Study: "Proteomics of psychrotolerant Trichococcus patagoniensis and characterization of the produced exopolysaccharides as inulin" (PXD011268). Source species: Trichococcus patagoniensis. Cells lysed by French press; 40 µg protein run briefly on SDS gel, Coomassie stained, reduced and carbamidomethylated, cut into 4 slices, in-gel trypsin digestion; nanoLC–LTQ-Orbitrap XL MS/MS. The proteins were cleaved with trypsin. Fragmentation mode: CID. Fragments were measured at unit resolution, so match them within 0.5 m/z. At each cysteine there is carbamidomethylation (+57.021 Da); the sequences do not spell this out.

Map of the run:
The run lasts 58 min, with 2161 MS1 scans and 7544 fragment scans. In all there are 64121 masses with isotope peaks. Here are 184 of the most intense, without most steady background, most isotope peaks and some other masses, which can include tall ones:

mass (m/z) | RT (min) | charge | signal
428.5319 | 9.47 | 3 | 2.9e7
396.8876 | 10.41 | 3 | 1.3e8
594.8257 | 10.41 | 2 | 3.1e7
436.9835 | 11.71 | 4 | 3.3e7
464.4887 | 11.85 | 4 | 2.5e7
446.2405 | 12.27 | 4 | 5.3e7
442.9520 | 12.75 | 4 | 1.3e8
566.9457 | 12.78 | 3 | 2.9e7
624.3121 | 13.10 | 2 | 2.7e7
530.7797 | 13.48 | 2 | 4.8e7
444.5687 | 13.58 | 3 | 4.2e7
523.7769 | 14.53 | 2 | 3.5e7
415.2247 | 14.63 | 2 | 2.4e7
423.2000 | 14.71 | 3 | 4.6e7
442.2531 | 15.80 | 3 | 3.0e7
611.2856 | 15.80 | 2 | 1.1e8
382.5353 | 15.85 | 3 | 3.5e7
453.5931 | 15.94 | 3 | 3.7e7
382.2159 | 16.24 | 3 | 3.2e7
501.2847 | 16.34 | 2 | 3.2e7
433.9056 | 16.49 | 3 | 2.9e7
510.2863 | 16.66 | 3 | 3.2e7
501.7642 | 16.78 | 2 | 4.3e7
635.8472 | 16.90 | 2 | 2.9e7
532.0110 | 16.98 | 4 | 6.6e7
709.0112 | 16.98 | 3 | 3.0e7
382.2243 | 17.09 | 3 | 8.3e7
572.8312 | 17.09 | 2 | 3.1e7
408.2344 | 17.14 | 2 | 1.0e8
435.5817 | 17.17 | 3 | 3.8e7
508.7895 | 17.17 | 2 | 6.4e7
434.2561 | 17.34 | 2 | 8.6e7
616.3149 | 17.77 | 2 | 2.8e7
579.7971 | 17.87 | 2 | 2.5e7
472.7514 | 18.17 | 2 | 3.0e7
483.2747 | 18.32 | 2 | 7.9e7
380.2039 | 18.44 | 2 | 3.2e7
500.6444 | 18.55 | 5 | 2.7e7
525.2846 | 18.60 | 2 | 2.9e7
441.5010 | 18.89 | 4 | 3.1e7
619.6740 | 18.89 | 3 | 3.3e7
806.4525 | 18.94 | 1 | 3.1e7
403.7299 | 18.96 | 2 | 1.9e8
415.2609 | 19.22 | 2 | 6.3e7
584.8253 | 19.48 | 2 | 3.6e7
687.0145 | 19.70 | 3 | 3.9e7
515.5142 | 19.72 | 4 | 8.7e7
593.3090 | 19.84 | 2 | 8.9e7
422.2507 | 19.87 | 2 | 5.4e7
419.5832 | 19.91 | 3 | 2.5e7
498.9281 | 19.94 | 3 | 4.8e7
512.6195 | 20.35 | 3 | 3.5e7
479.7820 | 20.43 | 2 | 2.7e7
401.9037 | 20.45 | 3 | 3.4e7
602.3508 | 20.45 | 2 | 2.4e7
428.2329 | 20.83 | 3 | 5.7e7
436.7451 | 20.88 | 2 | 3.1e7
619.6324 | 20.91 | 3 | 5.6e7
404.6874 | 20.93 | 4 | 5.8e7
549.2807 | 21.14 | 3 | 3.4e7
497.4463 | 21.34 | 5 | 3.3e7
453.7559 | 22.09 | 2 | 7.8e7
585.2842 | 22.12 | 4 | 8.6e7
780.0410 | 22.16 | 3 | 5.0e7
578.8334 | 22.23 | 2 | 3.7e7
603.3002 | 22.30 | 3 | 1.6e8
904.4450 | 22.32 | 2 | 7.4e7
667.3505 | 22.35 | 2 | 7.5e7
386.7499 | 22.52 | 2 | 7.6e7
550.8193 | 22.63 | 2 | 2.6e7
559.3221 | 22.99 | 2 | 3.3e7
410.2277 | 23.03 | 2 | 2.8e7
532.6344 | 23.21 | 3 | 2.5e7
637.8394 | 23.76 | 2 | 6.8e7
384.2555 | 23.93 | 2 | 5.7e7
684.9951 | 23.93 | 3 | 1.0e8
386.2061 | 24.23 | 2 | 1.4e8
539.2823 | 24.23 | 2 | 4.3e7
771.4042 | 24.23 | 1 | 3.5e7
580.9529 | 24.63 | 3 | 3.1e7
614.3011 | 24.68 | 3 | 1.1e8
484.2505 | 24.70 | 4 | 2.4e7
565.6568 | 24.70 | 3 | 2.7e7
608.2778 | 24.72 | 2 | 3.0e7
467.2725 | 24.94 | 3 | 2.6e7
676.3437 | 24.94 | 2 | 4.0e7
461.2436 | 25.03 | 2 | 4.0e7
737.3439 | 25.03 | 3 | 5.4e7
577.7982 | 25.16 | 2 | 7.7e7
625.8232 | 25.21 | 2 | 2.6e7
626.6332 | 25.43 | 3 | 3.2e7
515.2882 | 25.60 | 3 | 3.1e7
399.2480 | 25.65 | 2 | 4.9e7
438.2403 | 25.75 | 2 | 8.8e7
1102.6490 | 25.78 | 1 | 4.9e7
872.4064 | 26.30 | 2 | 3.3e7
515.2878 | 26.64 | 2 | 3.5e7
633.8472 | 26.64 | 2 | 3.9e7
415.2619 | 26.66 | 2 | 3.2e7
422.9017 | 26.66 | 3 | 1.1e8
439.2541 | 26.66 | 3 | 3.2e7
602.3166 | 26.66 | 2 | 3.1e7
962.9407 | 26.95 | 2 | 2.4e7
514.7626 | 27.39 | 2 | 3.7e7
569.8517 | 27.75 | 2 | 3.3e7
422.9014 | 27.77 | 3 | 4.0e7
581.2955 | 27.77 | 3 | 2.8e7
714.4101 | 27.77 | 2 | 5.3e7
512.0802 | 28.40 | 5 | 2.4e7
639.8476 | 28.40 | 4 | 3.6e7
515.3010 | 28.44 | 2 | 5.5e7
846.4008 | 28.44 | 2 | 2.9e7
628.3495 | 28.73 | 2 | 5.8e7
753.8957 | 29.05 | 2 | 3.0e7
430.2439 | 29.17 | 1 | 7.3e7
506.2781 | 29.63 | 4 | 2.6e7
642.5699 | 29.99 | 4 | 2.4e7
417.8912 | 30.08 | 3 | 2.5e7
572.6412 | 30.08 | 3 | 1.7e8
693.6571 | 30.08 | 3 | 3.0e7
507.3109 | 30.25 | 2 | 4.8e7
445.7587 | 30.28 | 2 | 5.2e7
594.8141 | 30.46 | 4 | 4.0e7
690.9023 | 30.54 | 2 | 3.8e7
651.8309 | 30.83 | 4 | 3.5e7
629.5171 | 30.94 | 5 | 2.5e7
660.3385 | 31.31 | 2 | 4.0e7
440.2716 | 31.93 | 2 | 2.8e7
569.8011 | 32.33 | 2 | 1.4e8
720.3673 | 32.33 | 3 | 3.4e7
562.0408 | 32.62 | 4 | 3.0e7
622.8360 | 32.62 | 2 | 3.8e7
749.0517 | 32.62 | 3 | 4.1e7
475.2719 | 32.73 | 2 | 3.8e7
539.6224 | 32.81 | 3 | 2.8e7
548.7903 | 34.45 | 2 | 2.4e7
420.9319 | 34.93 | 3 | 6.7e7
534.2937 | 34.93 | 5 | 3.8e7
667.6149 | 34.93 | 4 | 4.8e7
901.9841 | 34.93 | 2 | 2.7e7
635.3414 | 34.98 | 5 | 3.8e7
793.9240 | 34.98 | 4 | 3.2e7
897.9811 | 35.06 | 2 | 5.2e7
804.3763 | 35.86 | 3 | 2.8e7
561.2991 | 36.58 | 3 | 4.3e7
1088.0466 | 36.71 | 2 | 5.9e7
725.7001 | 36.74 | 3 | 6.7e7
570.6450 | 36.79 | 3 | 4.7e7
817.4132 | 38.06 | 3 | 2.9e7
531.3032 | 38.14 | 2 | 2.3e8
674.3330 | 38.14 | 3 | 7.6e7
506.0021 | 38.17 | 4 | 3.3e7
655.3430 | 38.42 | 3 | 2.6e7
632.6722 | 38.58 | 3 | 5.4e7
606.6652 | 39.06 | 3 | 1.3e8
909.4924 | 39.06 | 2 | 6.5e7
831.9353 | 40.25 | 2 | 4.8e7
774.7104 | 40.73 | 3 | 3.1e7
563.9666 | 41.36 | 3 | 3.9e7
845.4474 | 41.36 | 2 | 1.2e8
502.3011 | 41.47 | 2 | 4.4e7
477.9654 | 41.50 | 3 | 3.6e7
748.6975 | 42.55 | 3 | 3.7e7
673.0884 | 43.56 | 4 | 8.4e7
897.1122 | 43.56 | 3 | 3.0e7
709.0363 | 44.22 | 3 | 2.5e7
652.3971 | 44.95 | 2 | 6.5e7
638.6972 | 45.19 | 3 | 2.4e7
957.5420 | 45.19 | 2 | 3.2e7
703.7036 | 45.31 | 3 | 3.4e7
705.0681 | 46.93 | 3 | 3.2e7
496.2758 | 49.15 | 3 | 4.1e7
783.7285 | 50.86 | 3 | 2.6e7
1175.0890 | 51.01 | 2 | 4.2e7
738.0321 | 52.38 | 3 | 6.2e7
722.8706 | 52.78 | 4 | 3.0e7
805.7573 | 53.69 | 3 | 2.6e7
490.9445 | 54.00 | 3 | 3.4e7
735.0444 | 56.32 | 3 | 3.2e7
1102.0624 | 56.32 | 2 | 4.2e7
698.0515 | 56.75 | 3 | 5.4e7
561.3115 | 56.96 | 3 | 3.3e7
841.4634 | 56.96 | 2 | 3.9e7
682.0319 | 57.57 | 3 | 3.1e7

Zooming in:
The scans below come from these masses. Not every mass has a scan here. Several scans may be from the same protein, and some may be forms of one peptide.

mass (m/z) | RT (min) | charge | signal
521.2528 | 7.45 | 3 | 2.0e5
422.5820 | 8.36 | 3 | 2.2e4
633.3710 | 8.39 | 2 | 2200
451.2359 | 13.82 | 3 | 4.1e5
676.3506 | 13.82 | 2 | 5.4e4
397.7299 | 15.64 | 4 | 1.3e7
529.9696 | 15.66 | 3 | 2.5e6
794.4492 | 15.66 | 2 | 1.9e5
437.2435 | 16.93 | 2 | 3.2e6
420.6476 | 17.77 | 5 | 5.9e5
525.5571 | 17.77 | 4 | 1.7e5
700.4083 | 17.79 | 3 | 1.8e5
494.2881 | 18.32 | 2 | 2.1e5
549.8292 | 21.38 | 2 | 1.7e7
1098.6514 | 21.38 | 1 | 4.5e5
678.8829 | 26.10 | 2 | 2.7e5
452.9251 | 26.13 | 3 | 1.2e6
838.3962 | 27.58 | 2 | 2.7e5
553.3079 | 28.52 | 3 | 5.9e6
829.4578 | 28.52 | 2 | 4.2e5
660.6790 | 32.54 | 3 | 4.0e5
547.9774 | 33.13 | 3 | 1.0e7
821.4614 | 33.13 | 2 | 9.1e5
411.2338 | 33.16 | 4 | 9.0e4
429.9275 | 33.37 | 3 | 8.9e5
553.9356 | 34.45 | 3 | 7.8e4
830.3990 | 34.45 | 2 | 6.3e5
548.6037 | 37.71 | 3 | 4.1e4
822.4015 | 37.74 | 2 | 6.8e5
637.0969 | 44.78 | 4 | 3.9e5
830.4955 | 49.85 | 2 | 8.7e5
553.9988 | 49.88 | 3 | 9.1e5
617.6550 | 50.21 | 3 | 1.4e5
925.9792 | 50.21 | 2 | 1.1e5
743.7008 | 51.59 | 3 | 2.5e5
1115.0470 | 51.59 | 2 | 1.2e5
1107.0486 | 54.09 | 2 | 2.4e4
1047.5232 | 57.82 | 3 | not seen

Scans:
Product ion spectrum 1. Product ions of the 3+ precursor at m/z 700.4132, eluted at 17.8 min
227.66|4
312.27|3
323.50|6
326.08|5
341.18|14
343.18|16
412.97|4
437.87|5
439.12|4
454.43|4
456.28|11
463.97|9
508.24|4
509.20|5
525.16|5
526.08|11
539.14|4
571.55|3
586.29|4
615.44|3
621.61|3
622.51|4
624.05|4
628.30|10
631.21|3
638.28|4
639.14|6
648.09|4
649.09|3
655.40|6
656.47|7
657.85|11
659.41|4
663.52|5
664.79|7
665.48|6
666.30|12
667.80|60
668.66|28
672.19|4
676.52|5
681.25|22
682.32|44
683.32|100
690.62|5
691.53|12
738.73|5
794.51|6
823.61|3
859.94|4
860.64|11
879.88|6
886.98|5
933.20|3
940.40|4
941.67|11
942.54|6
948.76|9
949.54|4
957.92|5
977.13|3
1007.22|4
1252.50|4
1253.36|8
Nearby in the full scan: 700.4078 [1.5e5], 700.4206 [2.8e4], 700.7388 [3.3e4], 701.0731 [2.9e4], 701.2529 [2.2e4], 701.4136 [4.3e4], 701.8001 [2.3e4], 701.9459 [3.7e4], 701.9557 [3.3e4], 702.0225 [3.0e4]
Sequence: ALAAGKHVVSANKDLVALHGK
Estimated confidence: 0.99
Alternative assignments: n/a
Protein: Homoserine dehydrogenase (C8U37_10196, A0A2T5IR10)
Peak assignments:
y3	341.18
y4	454.43
y5-NH3	508.24
b16+++	526.08
y13-H2O++ or y13-NH3++	667.80
y13++	676.52
b14++	682.32
y15++	794.51
b17++	823.61
y17++	886.98
b19++	948.76
b20++	977.13

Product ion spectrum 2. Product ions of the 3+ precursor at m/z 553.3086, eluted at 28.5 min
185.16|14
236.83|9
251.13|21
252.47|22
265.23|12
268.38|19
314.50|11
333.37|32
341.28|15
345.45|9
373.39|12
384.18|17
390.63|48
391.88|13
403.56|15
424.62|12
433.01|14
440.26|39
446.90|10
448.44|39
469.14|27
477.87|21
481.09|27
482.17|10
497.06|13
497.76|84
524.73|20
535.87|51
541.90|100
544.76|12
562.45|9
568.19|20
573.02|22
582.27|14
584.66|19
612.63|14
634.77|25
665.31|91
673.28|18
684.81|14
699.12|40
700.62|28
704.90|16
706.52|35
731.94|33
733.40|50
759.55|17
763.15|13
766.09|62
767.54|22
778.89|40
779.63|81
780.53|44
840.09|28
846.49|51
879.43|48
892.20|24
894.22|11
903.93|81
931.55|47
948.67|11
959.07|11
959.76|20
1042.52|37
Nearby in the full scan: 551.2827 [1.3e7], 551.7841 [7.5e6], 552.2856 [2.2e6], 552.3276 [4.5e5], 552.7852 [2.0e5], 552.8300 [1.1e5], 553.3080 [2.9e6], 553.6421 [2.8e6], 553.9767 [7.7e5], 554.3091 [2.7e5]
Sequence: IAKPEQVINPVFM[+15.9949]R
Estimated confidence: 0.99
Alternative assignments: n/a
Protein: Homoserine dehydrogenase (C8U37_10196, A0A2T5IR10)
Peak assignments:
b2	185.16
b7++	384.18
b8++	440.26
y7++	446.90
y3	469.14
b9++	497.76
y4	568.19
y5	665.31
y11++	673.28
b8	879.43
y7	892.20

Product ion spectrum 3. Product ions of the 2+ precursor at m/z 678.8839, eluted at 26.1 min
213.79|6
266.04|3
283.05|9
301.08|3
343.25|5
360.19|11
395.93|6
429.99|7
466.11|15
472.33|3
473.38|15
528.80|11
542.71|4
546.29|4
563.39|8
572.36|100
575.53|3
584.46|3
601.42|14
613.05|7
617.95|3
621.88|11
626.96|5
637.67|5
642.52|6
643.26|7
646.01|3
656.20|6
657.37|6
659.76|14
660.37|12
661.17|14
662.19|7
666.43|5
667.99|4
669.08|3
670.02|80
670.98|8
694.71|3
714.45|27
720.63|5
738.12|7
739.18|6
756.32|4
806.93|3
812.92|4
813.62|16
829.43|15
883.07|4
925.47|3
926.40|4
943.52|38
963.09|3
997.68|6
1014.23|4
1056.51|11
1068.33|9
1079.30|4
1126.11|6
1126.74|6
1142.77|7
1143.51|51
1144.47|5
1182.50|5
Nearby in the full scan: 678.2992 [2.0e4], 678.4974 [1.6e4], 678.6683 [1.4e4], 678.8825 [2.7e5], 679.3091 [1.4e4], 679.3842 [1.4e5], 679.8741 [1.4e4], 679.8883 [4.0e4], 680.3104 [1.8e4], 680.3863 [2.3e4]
Sequence: NVSINDIKLANR
Estimated confidence: 0.99
Alternative assignments: n/a
Protein: Homoserine dehydrogenase (C8U37_10196, A0A2T5IR10)
Peak assignments:
b3-H2O	283.05
b3	301.08
y3	360.19
y8++	472.33
y4	473.38
y9++	528.80
y10++	572.36
y5	601.42
y11++	621.88
b6	643.26
prec-H2O++	670.02
y6	714.45
b7	756.32
y7	829.43
y8-H2O	925.47
y8-NH3	926.40
y8	943.52
b9	997.68
y9	1056.51
b10	1068.33
y10	1143.51
y10 isotope	1144.47
b11	1182.50

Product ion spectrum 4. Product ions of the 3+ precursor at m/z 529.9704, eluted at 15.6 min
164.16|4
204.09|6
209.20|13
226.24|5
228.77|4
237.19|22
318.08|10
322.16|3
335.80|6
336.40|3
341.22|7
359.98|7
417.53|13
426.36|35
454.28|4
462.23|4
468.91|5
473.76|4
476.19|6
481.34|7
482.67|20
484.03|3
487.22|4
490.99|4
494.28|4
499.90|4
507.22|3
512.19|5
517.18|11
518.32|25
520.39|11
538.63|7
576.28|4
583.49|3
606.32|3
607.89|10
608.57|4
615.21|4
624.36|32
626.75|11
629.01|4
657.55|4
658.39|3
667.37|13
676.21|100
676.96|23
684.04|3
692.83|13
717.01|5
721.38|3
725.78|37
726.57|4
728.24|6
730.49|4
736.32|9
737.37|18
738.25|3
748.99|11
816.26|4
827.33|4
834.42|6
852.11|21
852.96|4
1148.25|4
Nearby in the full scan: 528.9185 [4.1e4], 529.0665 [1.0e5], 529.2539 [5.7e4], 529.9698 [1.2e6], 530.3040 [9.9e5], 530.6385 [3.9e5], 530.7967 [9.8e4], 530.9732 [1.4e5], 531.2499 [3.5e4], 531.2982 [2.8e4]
Compared with scan 1, this peptide measures about 511.33 Da lighter. The peaks in common include scan 1's y3, y4 and y13++. Shifted by that mass, divided by the ion's charge: that scan's b14++ to 426.36 (b8++ here), b19++ to 692.83 (b13++ here), b20++ to 721.38 (b14++ here).
Sequence: HVVSANKDLVALHGK
Estimated confidence: 0.99
Alternative assignments: n/a
Protein: Homoserine dehydrogenase (C8U37_10196, A0A2T5IR10)
Peak assignments:
y2	204.09
a2	209.20
b2	237.19
b3-H2O	318.08
y3	341.22
b8++	426.36
y4	454.28
b5-H2O	476.19
b9++	482.67
y9++	490.99
b5	494.28
y5-H2O	507.22
y11++	583.49
y6-H2O	606.32
y6 or b12++	624.36
y12++	626.75
y13-H2O++	667.37
y13++	676.21
b13++	692.83
b14++	721.38
y14++	725.78
b7	736.32
y7	737.37
y7 isotope	738.25

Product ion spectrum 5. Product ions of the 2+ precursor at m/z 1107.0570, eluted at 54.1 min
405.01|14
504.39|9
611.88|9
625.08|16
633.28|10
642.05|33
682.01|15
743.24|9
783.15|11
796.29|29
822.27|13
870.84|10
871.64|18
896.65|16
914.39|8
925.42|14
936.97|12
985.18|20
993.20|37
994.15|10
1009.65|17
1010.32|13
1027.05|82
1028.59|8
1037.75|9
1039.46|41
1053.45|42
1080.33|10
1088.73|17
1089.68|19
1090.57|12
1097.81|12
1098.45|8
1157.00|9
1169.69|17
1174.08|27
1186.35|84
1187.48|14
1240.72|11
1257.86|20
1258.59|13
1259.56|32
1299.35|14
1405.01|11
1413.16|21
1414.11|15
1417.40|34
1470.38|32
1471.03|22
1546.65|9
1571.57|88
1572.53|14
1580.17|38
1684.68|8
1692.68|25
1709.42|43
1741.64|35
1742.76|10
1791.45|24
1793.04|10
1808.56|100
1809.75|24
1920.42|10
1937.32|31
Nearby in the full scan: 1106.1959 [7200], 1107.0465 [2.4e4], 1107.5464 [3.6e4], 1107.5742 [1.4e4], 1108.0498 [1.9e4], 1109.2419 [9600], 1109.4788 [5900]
Sequence: NILMGITGNIFNEYEVETR
Estimated confidence: 0.99
Alternative assignments: n/a
Protein: Homoserine dehydrogenase (C8U37_10196, A0A2T5IR10)
Peak assignments:
y3	405.01
b6-NH3	625.08
y5	633.28
b6	642.05
b7	743.24
b8-NH3	783.15
y6	796.29
b9	914.39
y7	925.42
y16++	936.97
y17++	993.20
b10-NH3	1010.32
y8	1039.46
prec-H2O++	1097.81
y9	1186.35
y9 isotope	1187.48
y10	1299.35
b13	1417.40
y12	1470.38
y13	1571.57
y13 isotope	1572.53
y14	1684.68
b15-NH3	1692.68
b15	1709.42
y15	1741.64
y15 isotope	1742.76
b16	1808.56
b16 isotope	1809.75

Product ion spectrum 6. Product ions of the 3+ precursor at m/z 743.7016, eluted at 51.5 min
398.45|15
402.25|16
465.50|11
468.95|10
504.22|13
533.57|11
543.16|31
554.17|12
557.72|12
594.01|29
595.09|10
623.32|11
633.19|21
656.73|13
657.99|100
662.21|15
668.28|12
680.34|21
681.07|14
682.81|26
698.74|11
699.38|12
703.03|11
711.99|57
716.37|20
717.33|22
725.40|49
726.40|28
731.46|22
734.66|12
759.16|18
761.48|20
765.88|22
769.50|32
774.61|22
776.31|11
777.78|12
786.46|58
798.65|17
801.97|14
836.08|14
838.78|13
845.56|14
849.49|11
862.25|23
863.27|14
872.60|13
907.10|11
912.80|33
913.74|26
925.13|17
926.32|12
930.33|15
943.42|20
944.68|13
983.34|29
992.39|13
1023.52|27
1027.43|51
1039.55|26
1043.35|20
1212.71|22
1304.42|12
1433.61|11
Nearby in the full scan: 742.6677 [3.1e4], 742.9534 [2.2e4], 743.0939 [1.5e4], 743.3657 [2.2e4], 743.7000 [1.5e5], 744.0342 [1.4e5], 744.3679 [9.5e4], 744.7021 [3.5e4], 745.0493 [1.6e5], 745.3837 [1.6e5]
Compared with scan 5, the neutral mass is about 15.98 Da heavier. Recurring here: that scan's y5 and y7. Shifted by that mass, divided by the ion's charge: that scan's b6 to 657.99, b7 to 759.16, b9 to 930.33, b13 to 1433.61, y16++ to 944.68.
Sequence: NILM[+15.9949]GITGNIFNEYEVETR
Estimated confidence: 0.99
Alternative assignments: n/a
Protein: Homoserine dehydrogenase (C8U37_10196, A0A2T5IR10)
Peak assignments:
b9++	465.50
y4	504.22
y9++	594.01
y5	633.19
b6	657.99
b13++	717.33
b7	759.16
y13++	786.46
b16++	912.80
y7	925.13
y7 isotope	926.32
b9	930.33
y16++	944.68
b10	1043.35
b12	1304.42
b13	1433.61

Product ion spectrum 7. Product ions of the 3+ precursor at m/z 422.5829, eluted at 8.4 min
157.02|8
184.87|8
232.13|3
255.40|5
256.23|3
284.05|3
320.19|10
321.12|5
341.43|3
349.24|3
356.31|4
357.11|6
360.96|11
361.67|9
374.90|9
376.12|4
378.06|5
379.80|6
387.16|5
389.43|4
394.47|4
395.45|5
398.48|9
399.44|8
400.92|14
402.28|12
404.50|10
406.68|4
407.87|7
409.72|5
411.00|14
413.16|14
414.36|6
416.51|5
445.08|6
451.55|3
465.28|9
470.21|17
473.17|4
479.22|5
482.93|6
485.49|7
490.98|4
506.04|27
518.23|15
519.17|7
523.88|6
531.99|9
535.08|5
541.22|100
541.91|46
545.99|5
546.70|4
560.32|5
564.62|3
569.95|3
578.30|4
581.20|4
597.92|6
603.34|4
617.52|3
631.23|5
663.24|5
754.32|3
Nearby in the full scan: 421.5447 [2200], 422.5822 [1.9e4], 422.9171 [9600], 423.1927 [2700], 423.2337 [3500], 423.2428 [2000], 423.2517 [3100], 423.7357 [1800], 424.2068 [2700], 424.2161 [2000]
Sequence: ALAAGKHVVSANK
Estimated confidence: 0.99
Alternative assignments: n/a
Protein: Homoserine dehydrogenase (C8U37_10196, A0A2T5IR10)
Peak assignments:
a2	157.02
b8++	374.90
y4-NH3	402.28
y9++	470.21
y10++	506.04
y5	518.23
y5 isotope	519.17
y11++	541.22
y7	754.32

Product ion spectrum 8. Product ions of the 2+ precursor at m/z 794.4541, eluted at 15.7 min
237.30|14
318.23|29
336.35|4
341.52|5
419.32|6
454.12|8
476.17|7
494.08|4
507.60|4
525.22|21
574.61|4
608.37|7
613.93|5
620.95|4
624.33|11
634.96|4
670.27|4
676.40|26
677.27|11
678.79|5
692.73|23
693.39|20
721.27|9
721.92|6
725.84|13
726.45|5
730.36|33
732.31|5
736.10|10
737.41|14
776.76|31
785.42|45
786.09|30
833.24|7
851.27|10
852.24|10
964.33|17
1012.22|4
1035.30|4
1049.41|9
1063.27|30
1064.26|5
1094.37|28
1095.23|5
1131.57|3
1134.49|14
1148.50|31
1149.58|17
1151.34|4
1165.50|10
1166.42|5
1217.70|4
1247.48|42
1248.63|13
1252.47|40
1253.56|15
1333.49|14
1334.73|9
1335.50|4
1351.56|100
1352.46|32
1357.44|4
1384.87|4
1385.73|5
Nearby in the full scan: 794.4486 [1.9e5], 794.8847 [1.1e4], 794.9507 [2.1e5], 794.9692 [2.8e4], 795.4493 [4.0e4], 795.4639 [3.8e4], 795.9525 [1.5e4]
The same neutral mass as scan 4, in a different charge state and at about the same time. Recurring here: that scan's b5, b7, b13++, b14++, y4, y7, y13++ and y14++.
Sequence: HVVSANKDLVALHGK
Estimated confidence: 0.99
Alternative assignments: n/a
Protein: Homoserine dehydrogenase (C8U37_10196, A0A2T5IR10)
Peak assignments:
y4	454.12
b5-H2O	476.17
b5	494.08
y5	525.22
b6	608.37
y6	624.33
y13++	676.40
b13++	692.73
b14++	721.27
y14++	725.84
b7	736.10
y7	737.41
prec-H2O++	785.42
prec-NH3++	786.09
b8-H2O	833.24
b8	851.27
y8	852.24
b9	964.33
b10	1063.27
b10 isotope	1064.26
y10	1094.37
y10 isotope	1095.23
b11	1134.49
y11-NH3	1148.50
y11-NH3 isotope	1149.58
y11	1165.50
y11 isotope	1166.42
b12	1247.48
b12 isotope	1248.63
y12	1252.47
y12 isotope	1253.56
y13-H2O	1333.49
y13	1351.56
y13 isotope	1352.46

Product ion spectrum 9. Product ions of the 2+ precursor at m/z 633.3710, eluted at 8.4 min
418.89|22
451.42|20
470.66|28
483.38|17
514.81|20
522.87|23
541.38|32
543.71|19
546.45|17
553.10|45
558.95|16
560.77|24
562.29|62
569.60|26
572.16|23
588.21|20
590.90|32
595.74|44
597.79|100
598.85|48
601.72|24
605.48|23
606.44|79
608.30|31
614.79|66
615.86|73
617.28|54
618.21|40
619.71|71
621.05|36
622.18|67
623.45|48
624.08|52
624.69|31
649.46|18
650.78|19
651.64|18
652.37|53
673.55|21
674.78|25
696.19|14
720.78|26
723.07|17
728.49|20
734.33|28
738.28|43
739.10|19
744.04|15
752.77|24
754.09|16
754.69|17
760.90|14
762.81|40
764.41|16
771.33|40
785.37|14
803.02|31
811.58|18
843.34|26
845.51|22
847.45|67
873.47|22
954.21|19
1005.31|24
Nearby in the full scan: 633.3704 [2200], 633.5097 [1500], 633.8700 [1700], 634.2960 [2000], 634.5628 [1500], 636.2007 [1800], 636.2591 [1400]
Sequence: ALAAGKHVVSANK
Estimated confidence: 0.98
Alternative assignments: n/a
Protein: Homoserine dehydrogenase (C8U37_10196, A0A2T5IR10)
Peak assignments:
y11++	541.38
y12++	597.79
y6	617.28
prec-H2O++	624.08
b7	649.46
b9	847.45

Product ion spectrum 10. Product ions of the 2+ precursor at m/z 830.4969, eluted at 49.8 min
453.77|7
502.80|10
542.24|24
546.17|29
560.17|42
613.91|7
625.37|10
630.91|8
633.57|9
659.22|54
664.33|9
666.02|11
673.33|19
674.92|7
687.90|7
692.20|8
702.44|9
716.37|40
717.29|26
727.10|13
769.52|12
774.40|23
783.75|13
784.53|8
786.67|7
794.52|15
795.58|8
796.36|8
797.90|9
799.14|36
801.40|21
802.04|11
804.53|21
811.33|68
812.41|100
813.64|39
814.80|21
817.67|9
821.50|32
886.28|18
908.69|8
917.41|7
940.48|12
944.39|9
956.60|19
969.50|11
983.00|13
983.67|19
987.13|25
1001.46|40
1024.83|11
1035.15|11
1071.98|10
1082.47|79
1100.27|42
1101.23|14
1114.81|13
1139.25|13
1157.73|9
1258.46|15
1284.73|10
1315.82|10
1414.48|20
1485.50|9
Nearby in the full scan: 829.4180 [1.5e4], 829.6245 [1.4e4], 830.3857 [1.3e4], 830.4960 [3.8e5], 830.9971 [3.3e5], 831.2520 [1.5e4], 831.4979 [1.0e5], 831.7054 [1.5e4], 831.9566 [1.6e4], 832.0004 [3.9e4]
Sequence: IYVGLLGLGTIGTGVAR
Estimated confidence: 0.99
Alternative assignments: n/a
Protein: Homoserine dehydrogenase (C8U37_10196, A0A2T5IR10)
Peak assignments:
y6-H2O	542.24
b5	546.17
y6	560.17
b6	659.22
y7	673.33
y15++	692.20
b7	716.37
y8	774.40
b8-H2O	811.33
prec-H2O++	821.50
b9	886.28
y10	944.39
b10-H2O	969.50
y11	1001.46
b11-H2O	1082.47
b12	1157.73
b13	1258.46
y14	1284.73

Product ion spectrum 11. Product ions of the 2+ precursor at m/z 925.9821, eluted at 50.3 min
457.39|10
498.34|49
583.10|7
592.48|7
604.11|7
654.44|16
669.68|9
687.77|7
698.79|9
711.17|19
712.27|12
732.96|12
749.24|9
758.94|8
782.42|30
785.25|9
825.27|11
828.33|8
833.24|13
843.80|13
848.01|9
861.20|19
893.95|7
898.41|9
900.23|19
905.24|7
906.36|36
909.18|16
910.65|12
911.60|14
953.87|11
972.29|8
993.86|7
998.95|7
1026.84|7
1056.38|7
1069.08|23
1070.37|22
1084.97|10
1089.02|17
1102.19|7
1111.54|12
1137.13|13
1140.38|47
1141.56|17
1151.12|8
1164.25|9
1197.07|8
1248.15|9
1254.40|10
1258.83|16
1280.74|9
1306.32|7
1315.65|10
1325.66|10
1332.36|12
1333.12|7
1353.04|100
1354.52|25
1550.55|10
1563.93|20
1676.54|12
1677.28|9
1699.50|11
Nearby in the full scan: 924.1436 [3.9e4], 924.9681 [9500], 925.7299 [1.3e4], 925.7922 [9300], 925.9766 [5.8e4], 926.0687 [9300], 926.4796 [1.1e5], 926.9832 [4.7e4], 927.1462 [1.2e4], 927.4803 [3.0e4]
Sequence: CDFLYEAAVAGGVPILR
Estimated confidence: 0.99
Alternative assignments: n/a
Protein: Homoserine dehydrogenase (C8U37_10196, A0A2T5IR10)
Peak assignments:
y4	498.34
y6	654.44
y7	711.17
y8	782.42
b6	828.33
b10	1140.38
b10 isotope	1141.56
b12	1254.40
y13	1315.65

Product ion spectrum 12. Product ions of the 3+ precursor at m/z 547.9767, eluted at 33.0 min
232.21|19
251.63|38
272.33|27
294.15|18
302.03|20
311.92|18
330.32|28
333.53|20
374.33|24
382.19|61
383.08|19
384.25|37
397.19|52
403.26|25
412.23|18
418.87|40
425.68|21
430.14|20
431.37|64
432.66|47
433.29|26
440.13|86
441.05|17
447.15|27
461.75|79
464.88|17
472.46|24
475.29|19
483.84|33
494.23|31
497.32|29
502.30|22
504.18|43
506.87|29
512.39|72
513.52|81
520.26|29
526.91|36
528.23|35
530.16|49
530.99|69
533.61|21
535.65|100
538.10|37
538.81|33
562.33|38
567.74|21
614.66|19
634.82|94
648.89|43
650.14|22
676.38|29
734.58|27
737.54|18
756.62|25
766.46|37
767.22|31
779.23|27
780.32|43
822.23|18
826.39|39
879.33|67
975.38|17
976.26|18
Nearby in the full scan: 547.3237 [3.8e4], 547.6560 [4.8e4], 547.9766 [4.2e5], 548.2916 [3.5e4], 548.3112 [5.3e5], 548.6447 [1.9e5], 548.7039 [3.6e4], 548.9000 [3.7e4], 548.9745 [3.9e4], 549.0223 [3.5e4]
Relative to scan 2, the neutral mass is about 16.00 Da lighter. Shared peaks include scan 2's b8, b8++ and b9++.
Sequence: IAKPEQVINPVFMR
Estimated confidence: 0.80
Alternative assignments: n/a
Protein: Homoserine dehydrogenase (C8U37_10196, A0A2T5IR10), if the peptide is right
Peak assignments:
b8++	440.13
b9++	497.32
b6-NH3	650.14
b13++	734.58
b7	766.46
b8	879.33
y8	975.38

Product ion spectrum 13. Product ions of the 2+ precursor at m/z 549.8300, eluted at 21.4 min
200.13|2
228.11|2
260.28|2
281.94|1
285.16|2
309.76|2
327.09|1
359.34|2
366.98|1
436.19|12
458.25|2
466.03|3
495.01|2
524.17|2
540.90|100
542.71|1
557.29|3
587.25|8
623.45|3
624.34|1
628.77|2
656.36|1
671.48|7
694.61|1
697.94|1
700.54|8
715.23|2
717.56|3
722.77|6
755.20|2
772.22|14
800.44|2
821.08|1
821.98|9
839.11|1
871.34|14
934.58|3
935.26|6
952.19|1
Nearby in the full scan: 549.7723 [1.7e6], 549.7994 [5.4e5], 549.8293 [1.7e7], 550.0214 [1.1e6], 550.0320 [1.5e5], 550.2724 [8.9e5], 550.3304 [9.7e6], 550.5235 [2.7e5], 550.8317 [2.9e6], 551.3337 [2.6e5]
Sequence: QVVGQEVVIK
Estimated confidence: 0.99
Alternative assignments: n/a
Protein: Homoserine dehydrogenase (C8U37_10196, A0A2T5IR10)
Peak assignments:
b2	228.11
y3	359.34
y8++	436.19
y4	458.25
b5-NH3	495.01
prec-H2O++	540.90
y5	587.25
y6	715.23
y7-NH3	755.20
y7	772.22
y8	871.34
b9-H2O	934.58
b9-NH3	935.26

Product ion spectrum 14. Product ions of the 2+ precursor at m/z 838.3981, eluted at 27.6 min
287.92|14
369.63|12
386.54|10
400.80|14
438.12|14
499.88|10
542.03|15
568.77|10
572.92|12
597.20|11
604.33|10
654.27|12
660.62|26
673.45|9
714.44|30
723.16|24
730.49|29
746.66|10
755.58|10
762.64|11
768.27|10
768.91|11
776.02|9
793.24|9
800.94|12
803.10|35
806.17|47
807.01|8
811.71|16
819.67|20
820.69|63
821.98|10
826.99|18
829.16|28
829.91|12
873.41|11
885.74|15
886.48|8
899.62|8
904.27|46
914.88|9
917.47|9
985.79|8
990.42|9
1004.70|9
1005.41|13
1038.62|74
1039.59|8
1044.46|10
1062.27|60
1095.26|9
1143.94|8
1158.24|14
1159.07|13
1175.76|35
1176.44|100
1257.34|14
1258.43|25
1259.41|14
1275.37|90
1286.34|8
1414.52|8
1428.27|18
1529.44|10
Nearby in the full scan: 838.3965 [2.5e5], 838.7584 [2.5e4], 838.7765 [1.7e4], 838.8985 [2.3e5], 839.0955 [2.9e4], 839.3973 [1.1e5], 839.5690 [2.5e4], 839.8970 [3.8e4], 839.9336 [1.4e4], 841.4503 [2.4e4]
Sequence: VMGIVNGTTNFM[+15.9949]M[+15.9949]TK
Estimated confidence: 0.99
Alternative assignments: n/a
Protein: Homoserine dehydrogenase (C8U37_10196, A0A2T5IR10)
Peak assignments:
b3	287.92
b4	400.80
b5	499.88
y4	542.03
b6-NH3	597.20
b7-NH3	654.27
y13++	723.16
y6	803.10
prec-H2O++	829.16
b9	873.41
y7	904.27
y8	1005.41
y9	1062.27
y10-H2O	1158.24
y10-H2O isotope	1159.07
y10	1176.44
y11-H2O	1257.34
y11-NH3	1258.43
y11-NH3 isotope	1259.41
y11	1275.37
b13	1428.27
b14	1529.44

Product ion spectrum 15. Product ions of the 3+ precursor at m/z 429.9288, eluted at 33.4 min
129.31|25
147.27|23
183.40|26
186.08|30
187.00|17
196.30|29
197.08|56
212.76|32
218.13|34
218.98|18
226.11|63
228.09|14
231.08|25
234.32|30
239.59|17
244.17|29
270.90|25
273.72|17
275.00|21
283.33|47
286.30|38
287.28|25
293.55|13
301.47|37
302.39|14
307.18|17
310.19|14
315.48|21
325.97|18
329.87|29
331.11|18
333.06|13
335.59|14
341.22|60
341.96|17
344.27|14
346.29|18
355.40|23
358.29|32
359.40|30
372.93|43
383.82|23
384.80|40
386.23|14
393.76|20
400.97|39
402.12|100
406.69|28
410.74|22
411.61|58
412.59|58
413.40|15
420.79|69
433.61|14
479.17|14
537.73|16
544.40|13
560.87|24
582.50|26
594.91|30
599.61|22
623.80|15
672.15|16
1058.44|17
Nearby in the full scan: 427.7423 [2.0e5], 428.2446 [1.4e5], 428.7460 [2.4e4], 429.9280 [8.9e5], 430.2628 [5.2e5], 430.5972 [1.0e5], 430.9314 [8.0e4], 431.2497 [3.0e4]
Sequence: not identified

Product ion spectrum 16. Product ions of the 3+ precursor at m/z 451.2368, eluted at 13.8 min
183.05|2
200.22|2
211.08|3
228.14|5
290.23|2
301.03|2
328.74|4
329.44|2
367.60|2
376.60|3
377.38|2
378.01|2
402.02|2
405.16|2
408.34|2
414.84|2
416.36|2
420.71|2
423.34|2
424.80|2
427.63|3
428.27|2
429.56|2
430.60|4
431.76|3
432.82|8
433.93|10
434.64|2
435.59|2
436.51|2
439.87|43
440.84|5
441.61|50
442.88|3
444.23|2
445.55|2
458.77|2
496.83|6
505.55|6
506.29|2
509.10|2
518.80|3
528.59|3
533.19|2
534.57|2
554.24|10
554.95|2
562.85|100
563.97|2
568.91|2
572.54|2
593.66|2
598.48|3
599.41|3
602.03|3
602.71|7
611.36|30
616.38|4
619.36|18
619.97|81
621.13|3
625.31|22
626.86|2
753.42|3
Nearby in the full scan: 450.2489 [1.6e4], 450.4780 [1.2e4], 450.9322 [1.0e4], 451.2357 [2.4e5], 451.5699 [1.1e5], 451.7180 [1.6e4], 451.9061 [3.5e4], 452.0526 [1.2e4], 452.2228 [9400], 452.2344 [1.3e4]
Sequence: INNEQSSYLKR
Estimated confidence: 0.99
Alternative assignments: n/a
Protein: FRG domain-containing protein (C8U37_10263, A0A2T5IQ93)
Peak assignments:
b2-NH3	211.08
b2	228.14
y7++	441.61
y9-NH3++ or y9-H2O++	554.24
y9++	562.85
y10++	619.97
y6	753.42

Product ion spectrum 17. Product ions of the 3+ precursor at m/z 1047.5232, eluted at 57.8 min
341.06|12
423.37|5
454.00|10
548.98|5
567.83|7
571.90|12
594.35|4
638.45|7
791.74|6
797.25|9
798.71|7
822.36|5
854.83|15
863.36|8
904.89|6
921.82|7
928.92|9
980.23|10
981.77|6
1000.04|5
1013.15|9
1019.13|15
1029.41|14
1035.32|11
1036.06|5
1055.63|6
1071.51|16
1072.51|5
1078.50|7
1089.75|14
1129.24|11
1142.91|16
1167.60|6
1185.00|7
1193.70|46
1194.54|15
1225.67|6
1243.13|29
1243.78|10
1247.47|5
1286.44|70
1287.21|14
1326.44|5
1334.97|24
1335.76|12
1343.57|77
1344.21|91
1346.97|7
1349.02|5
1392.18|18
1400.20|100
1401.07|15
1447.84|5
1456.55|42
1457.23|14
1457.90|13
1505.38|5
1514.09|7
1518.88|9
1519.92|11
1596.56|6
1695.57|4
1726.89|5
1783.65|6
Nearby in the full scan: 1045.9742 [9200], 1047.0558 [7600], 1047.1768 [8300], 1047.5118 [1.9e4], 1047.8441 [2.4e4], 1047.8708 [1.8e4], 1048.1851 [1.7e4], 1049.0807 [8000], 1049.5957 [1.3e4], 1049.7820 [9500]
Sequence: INIINSVEDAITLFSNSTLSESDDEKER as its M+1 isotope
Estimated confidence: 0.85
Alternative assignments: n/a
Protein: FRG domain-containing protein (C8U37_10263, A0A2T5IQ93)
Peak assignments:
b3	341.06
b6-NH3	638.45
y14++	798.71
y15-H2O++	863.36
y16++	928.92
y18++	1036.06
y19++	1071.51
y20++	1129.24
y21++	1193.70
y22++	1243.13
y23++	1286.44
y24-H2O++ or y24-NH3++	1334.97
y24++	1343.57
y25++	1400.20
y26-H2O++	1447.84
y26++	1456.55
y27++	1514.09
y14	1596.56

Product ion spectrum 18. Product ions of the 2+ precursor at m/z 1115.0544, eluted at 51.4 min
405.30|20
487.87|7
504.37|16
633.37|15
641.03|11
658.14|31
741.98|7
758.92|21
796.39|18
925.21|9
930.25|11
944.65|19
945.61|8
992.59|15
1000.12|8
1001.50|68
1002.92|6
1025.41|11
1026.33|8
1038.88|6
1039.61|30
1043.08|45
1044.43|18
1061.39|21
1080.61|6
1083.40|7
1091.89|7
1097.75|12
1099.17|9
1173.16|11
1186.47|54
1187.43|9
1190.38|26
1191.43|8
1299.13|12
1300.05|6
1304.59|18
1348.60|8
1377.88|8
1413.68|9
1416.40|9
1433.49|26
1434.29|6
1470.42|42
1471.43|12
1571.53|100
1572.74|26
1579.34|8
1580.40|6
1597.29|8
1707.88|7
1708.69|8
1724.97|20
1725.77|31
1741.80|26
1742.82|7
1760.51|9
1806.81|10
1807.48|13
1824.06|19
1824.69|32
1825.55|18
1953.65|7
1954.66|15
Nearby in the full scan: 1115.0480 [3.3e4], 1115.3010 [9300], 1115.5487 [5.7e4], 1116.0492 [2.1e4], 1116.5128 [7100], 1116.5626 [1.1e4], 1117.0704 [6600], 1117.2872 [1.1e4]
The same neutral mass as scan 6, in a different charge state and at about the same time. Recurring here: that scan's b6, b9, b12, b13, y4, y5 and y7.
Sequence: NILM[+15.9949]GITGNIFNEYEVETR
Estimated confidence: 0.99
Alternative assignments: n/a
Protein: Homoserine dehydrogenase (C8U37_10196, A0A2T5IR10)
Peak assignments:
y3	405.30
y4	504.37
y5	633.37
b6	658.14
y6	796.39
y7	925.21
b9	930.25
y17-H2O++	992.59
y17++	1001.50
b10-H2O	1025.41
b10-H2O isotope	1026.33
y8	1039.61
y9	1186.47
y9 isotope	1187.43
b11	1190.38
b11 isotope	1191.43
b12	1304.59
y11	1413.68
b13	1433.49
b13 isotope	1434.29
y12	1470.42
y12 isotope	1471.43
y13	1571.53
b15-H2O	1707.88
b15	1725.77
y15	1741.80
y15 isotope	1742.82
b16-H2O	1806.81
b16	1824.69
b16 isotope	1825.55
b17	1953.65

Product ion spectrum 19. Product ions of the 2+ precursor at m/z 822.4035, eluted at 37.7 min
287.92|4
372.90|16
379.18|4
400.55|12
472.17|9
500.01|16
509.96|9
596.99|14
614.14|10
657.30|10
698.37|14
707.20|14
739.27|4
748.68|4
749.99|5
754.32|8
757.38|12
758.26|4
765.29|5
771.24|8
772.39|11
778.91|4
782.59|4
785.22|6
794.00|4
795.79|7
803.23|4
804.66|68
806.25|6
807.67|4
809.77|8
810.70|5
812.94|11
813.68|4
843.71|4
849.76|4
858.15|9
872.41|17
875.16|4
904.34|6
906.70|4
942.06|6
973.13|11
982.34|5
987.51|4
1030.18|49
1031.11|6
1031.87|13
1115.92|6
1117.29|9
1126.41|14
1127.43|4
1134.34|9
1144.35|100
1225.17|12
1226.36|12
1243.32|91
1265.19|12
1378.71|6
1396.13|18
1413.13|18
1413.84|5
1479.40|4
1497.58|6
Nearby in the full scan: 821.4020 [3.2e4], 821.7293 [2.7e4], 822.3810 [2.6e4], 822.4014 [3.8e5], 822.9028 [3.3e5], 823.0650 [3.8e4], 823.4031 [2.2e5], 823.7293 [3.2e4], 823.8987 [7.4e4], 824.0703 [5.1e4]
Relative to scan 14, this peptide measures about 31.99 Da lighter. Shared peaks include scan 14's b3 and b5. Moved by the same mass: scan 14's b14 to 1497.58, y4 to 509.96, y6 to 771.24, y8 to 973.13, y9 to 1030.18.
Sequence: VMGIVNGTTNFMMTK
Estimated confidence: 0.99
Alternative assignments: n/a
Protein: Homoserine dehydrogenase (C8U37_10196, A0A2T5IR10)
Peak assignments:
b3	287.92
a4	372.90
y3	379.18
a5	472.17
b5	500.01
y4	509.96
b6-NH3	596.99
b6	614.14
y5	657.30
y13++	707.20
b8-H2O or y6-NH3	754.32
y6	771.24
b8 or y14++	772.39
prec-H2O++	812.94
y8	973.13
y9	1030.18
y9 isotope	1031.11
b11-NH3	1117.29
y10-H2O	1126.41
y10-H2O isotope	1127.43
b11	1134.34
y10	1144.35
y11	1243.32
b12	1265.19
b14-H2O	1479.40
b14	1497.58

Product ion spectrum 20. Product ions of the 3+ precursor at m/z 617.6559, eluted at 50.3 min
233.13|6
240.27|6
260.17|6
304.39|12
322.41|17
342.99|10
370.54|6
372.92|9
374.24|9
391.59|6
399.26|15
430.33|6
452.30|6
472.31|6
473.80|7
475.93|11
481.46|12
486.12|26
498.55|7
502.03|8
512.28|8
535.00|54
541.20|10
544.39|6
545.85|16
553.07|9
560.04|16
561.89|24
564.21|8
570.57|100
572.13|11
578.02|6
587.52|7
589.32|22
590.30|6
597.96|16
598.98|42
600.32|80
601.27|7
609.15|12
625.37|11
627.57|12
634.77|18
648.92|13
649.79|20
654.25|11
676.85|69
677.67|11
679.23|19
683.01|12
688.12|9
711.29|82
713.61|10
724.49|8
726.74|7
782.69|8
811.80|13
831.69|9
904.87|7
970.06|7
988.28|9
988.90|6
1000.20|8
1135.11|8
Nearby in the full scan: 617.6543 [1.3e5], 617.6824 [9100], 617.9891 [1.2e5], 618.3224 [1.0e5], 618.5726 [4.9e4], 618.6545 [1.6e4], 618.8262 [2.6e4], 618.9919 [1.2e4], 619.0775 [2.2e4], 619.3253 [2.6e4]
Sequence: CDFLYEAAVAGGVPILR
Estimated confidence: 0.90
Alternative assignments: n/a
Protein: Homoserine dehydrogenase (C8U37_10196, A0A2T5IR10)
Peak assignments:
b8++	486.12
y11++	512.28
b9++	535.00
b10-H2O++	561.89
b10++	570.57
b11++	598.98
y6	654.25
y7	711.29

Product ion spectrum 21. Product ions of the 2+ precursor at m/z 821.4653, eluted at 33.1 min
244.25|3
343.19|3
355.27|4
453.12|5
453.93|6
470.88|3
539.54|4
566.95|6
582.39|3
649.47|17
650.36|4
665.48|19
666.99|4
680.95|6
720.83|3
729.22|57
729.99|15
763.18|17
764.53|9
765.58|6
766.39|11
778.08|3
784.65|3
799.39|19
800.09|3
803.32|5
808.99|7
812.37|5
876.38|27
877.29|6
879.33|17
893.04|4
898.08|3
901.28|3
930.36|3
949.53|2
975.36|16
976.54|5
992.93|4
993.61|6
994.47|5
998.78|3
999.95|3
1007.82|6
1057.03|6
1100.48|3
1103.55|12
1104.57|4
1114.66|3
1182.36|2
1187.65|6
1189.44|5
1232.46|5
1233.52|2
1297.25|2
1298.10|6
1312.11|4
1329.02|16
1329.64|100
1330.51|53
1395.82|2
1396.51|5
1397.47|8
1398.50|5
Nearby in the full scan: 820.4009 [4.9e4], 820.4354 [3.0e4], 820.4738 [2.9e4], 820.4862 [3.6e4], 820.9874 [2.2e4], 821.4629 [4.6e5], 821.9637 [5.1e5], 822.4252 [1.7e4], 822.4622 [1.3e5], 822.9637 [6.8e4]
Compared with scan 2, this peptide measures about 15.99 Da lighter. Shared peaks include scan 2's b8. Moved by the same mass, divided by the ion's charge: scan 2's y3 to 453.12, y7 to 876.38, y11++ to 665.48.
Sequence: IAKPEQVINPVFMR
Estimated confidence: 0.99
Alternative assignments: n/a
Protein: Homoserine dehydrogenase (C8U37_10196, A0A2T5IR10)
Peak assignments:
y3	453.12
y5 or b6-H2O	649.47
y11++	665.48
y12++	729.22
y6	763.18
b7	766.39
prec-H2O++	812.37
y7	876.38
y7 isotope	877.29
b8	879.33
y8	975.36
b9	993.61
b9 isotope	994.47
y9	1103.55
y9 isotope	1104.57
b11	1189.44
y10	1232.46
y10 isotope	1233.52
y11	1329.64
y11 isotope	1330.51

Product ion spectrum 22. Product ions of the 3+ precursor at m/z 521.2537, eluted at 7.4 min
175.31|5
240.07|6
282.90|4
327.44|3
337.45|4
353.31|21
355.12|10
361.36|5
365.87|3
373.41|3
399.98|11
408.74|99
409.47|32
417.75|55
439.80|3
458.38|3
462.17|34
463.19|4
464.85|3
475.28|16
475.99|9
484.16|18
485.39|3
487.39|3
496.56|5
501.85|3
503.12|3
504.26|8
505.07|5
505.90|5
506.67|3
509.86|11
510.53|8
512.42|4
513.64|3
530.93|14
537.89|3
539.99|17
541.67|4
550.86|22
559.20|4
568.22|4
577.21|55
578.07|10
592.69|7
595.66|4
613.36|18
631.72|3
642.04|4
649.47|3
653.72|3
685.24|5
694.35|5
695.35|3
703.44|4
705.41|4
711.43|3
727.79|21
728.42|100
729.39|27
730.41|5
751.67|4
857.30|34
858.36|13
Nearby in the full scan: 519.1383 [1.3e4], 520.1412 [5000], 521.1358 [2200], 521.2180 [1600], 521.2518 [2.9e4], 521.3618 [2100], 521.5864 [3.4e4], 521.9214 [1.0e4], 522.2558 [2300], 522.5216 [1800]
Sequence: RVVEEDEKDTGER
Estimated confidence: 0.99
Alternative assignments: n/a
Protein: 3-dehydroquinate synthase (aroB, A0A2T5IN18)
Peak assignments:
y6++	353.31
b3	355.12
y7-H2O++	408.74
y7++	417.75
y4	462.17
y4 isotope	463.19
y8++	475.28
b4	484.16
y9-H2O++	530.93
y9++	539.99
b9++	550.86
y5-H2O	559.20
y5	577.21
y5 isotope	578.07
b5	613.36
y11++	653.72
y12++	703.44
y6	705.41
b6	728.42
b6 isotope	729.39
b7	857.30
b7 isotope	858.36

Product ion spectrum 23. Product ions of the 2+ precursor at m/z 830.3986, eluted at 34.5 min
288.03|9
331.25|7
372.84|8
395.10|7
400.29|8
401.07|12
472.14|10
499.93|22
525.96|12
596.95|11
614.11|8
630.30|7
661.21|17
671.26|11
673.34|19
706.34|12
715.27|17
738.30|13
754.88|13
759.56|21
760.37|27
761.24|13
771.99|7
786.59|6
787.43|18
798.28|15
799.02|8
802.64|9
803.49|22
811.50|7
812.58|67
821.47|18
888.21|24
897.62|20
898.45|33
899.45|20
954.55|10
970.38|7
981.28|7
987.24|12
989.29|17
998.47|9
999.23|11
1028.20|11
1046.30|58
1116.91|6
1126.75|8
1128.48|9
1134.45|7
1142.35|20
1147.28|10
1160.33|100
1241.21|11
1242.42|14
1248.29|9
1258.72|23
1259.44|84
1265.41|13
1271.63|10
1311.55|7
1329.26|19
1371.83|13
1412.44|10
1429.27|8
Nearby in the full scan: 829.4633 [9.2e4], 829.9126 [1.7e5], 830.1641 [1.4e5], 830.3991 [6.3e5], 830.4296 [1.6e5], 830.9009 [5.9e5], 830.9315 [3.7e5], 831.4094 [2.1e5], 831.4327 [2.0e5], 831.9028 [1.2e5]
Against scan 14, this peptide measures about 16.00 Da lighter. The peaks in common include scan 14's b3 and b4. Moved by the same mass: scan 14's b13 to 1412.44, y4 to 525.96, y7 to 888.21, y8 to 989.29, y9 to 1046.30.
Sequence: VMGIVNGTTNFMM[+15.9949]TK
Estimated confidence: 0.90
Alternative assignments: VMGIVNGTTNFM[+15.9949]MTK - 0.05
Too few site-determining ions to place the modification firmly.
Protein: Homoserine dehydrogenase (C8U37_10196, A0A2T5IR10)
Peak assignments (first sequence):
b3	288.03
y3	395.10
b4	401.07
a5	472.14
y4	525.96
b6	614.11
y11++	630.30
b7	671.26
y13++	715.27
prec-H2O++	821.47
y7	888.21
b10-NH3	970.38
b10	987.24
y8	989.29
y9	1046.30
b11	1134.45
y10-H2O	1142.35
y10	1160.33
y11-NH3	1242.42
y11	1259.44
b12	1265.41
b13	1412.44

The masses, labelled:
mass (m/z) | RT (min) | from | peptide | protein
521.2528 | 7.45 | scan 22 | RVVEEDEKDTGER | aroB
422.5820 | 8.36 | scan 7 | ALAAGKHVVSANK | Homoserine dehydrogenase (A0A2T5IR10)
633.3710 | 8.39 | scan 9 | ALAAGKHVVSANK | Homoserine dehydrogenase (A0A2T5IR10)
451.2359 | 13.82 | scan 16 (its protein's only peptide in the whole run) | INNEQSSYLKR | FRG domain-containing protein (A0A2T5IQ93) (rests on one peptide)
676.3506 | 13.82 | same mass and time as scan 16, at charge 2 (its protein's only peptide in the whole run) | INNEQSSYLKR | FRG domain-containing protein (A0A2T5IQ93) (rests on one peptide)
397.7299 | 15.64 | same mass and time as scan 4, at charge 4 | HVVSANKDLVALHGK | Homoserine dehydrogenase (A0A2T5IR10)
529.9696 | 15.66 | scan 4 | HVVSANKDLVALHGK | Homoserine dehydrogenase (A0A2T5IR10)
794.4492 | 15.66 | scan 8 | HVVSANKDLVALHGK | Homoserine dehydrogenase (A0A2T5IR10)
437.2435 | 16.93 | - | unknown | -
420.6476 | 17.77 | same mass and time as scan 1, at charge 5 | ALAAGKHVVSANKDLVALHGK | Homoserine dehydrogenase (A0A2T5IR10)
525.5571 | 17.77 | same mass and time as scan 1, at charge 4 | ALAAGKHVVSANKDLVALHGK | Homoserine dehydrogenase (A0A2T5IR10)
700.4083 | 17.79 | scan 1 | ALAAGKHVVSANKDLVALHGK | Homoserine dehydrogenase (A0A2T5IR10)
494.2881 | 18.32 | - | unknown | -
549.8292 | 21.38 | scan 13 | QVVGQEVVIK | Homoserine dehydrogenase (A0A2T5IR10)
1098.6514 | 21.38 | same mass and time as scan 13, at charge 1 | QVVGQEVVIK | Homoserine dehydrogenase (A0A2T5IR10)
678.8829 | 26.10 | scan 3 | NVSINDIKLANR | Homoserine dehydrogenase (A0A2T5IR10)
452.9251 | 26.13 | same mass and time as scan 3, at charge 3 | NVSINDIKLANR | Homoserine dehydrogenase (A0A2T5IR10)
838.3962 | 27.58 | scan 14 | VMGIVNGTTNFM[+15.9949]M[+15.9949]TK | Homoserine dehydrogenase (A0A2T5IR10)
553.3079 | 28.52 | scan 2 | IAKPEQVINPVFM[+15.9949]R | Homoserine dehydrogenase (A0A2T5IR10)
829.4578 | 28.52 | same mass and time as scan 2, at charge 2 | IAKPEQVINPVFM[+15.9949]R | Homoserine dehydrogenase (A0A2T5IR10)
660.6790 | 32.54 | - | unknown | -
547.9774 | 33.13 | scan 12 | IAKPEQVINPVFMR (uncertain) | Homoserine dehydrogenase (A0A2T5IR10), if the peptide is right
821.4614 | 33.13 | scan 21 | IAKPEQVINPVFMR | Homoserine dehydrogenase (A0A2T5IR10)
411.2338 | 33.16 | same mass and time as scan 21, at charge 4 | IAKPEQVINPVFMR | Homoserine dehydrogenase (A0A2T5IR10)
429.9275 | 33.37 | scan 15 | unknown | -
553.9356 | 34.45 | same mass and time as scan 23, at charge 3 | VMGIVNGTTNFMM[+15.9949]TK (site uncertain) | Homoserine dehydrogenase (A0A2T5IR10)
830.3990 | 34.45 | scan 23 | VMGIVNGTTNFMM[+15.9949]TK (site uncertain) | Homoserine dehydrogenase (A0A2T5IR10)
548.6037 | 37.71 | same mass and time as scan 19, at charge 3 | VMGIVNGTTNFMMTK | Homoserine dehydrogenase (A0A2T5IR10)
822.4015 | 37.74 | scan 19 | VMGIVNGTTNFMMTK | Homoserine dehydrogenase (A0A2T5IR10)
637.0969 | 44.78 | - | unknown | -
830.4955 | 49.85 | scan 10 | IYVGLLGLGTIGTGVAR | Homoserine dehydrogenase (A0A2T5IR10)
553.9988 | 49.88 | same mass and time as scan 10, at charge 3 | IYVGLLGLGTIGTGVAR | Homoserine dehydrogenase (A0A2T5IR10)
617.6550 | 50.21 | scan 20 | CDFLYEAAVAGGVPILR | Homoserine dehydrogenase (A0A2T5IR10)
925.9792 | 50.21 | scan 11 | CDFLYEAAVAGGVPILR | Homoserine dehydrogenase (A0A2T5IR10)
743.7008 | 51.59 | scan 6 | NILM[+15.9949]GITGNIFNEYEVETR | Homoserine dehydrogenase (A0A2T5IR10)
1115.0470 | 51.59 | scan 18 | NILM[+15.9949]GITGNIFNEYEVETR | Homoserine dehydrogenase (A0A2T5IR10)
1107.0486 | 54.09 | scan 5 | NILMGITGNIFNEYEVETR | Homoserine dehydrogenase (A0A2T5IR10)
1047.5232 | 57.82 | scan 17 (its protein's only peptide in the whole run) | INIINSVEDAITLFSNSTLSESDDEKER as its M+1 isotope | FRG domain-containing protein (A0A2T5IQ93) (rests on one peptide)

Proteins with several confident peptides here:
- Scans 1, 2, 3, 4, 5, 6, 7, 8, 9, 10, 11, 13, 14, 18, 19, 20, 21 and 23: 10 peptides of Homoserine dehydrogenase (C8U37_10196, A0A2T5IR10). These scans cover residues 5-21, 32-41, 94-114, 125-141, 155-169, 232-243 and 322-354 of its 429 residues. Scan 12 may belong here too.
- Scans 16 and 17: 2 peptides of FRG domain-containing protein (C8U37_10263, A0A2T5IQ93). These scans cover residues 98-125 and 339-349 of its 405 residues.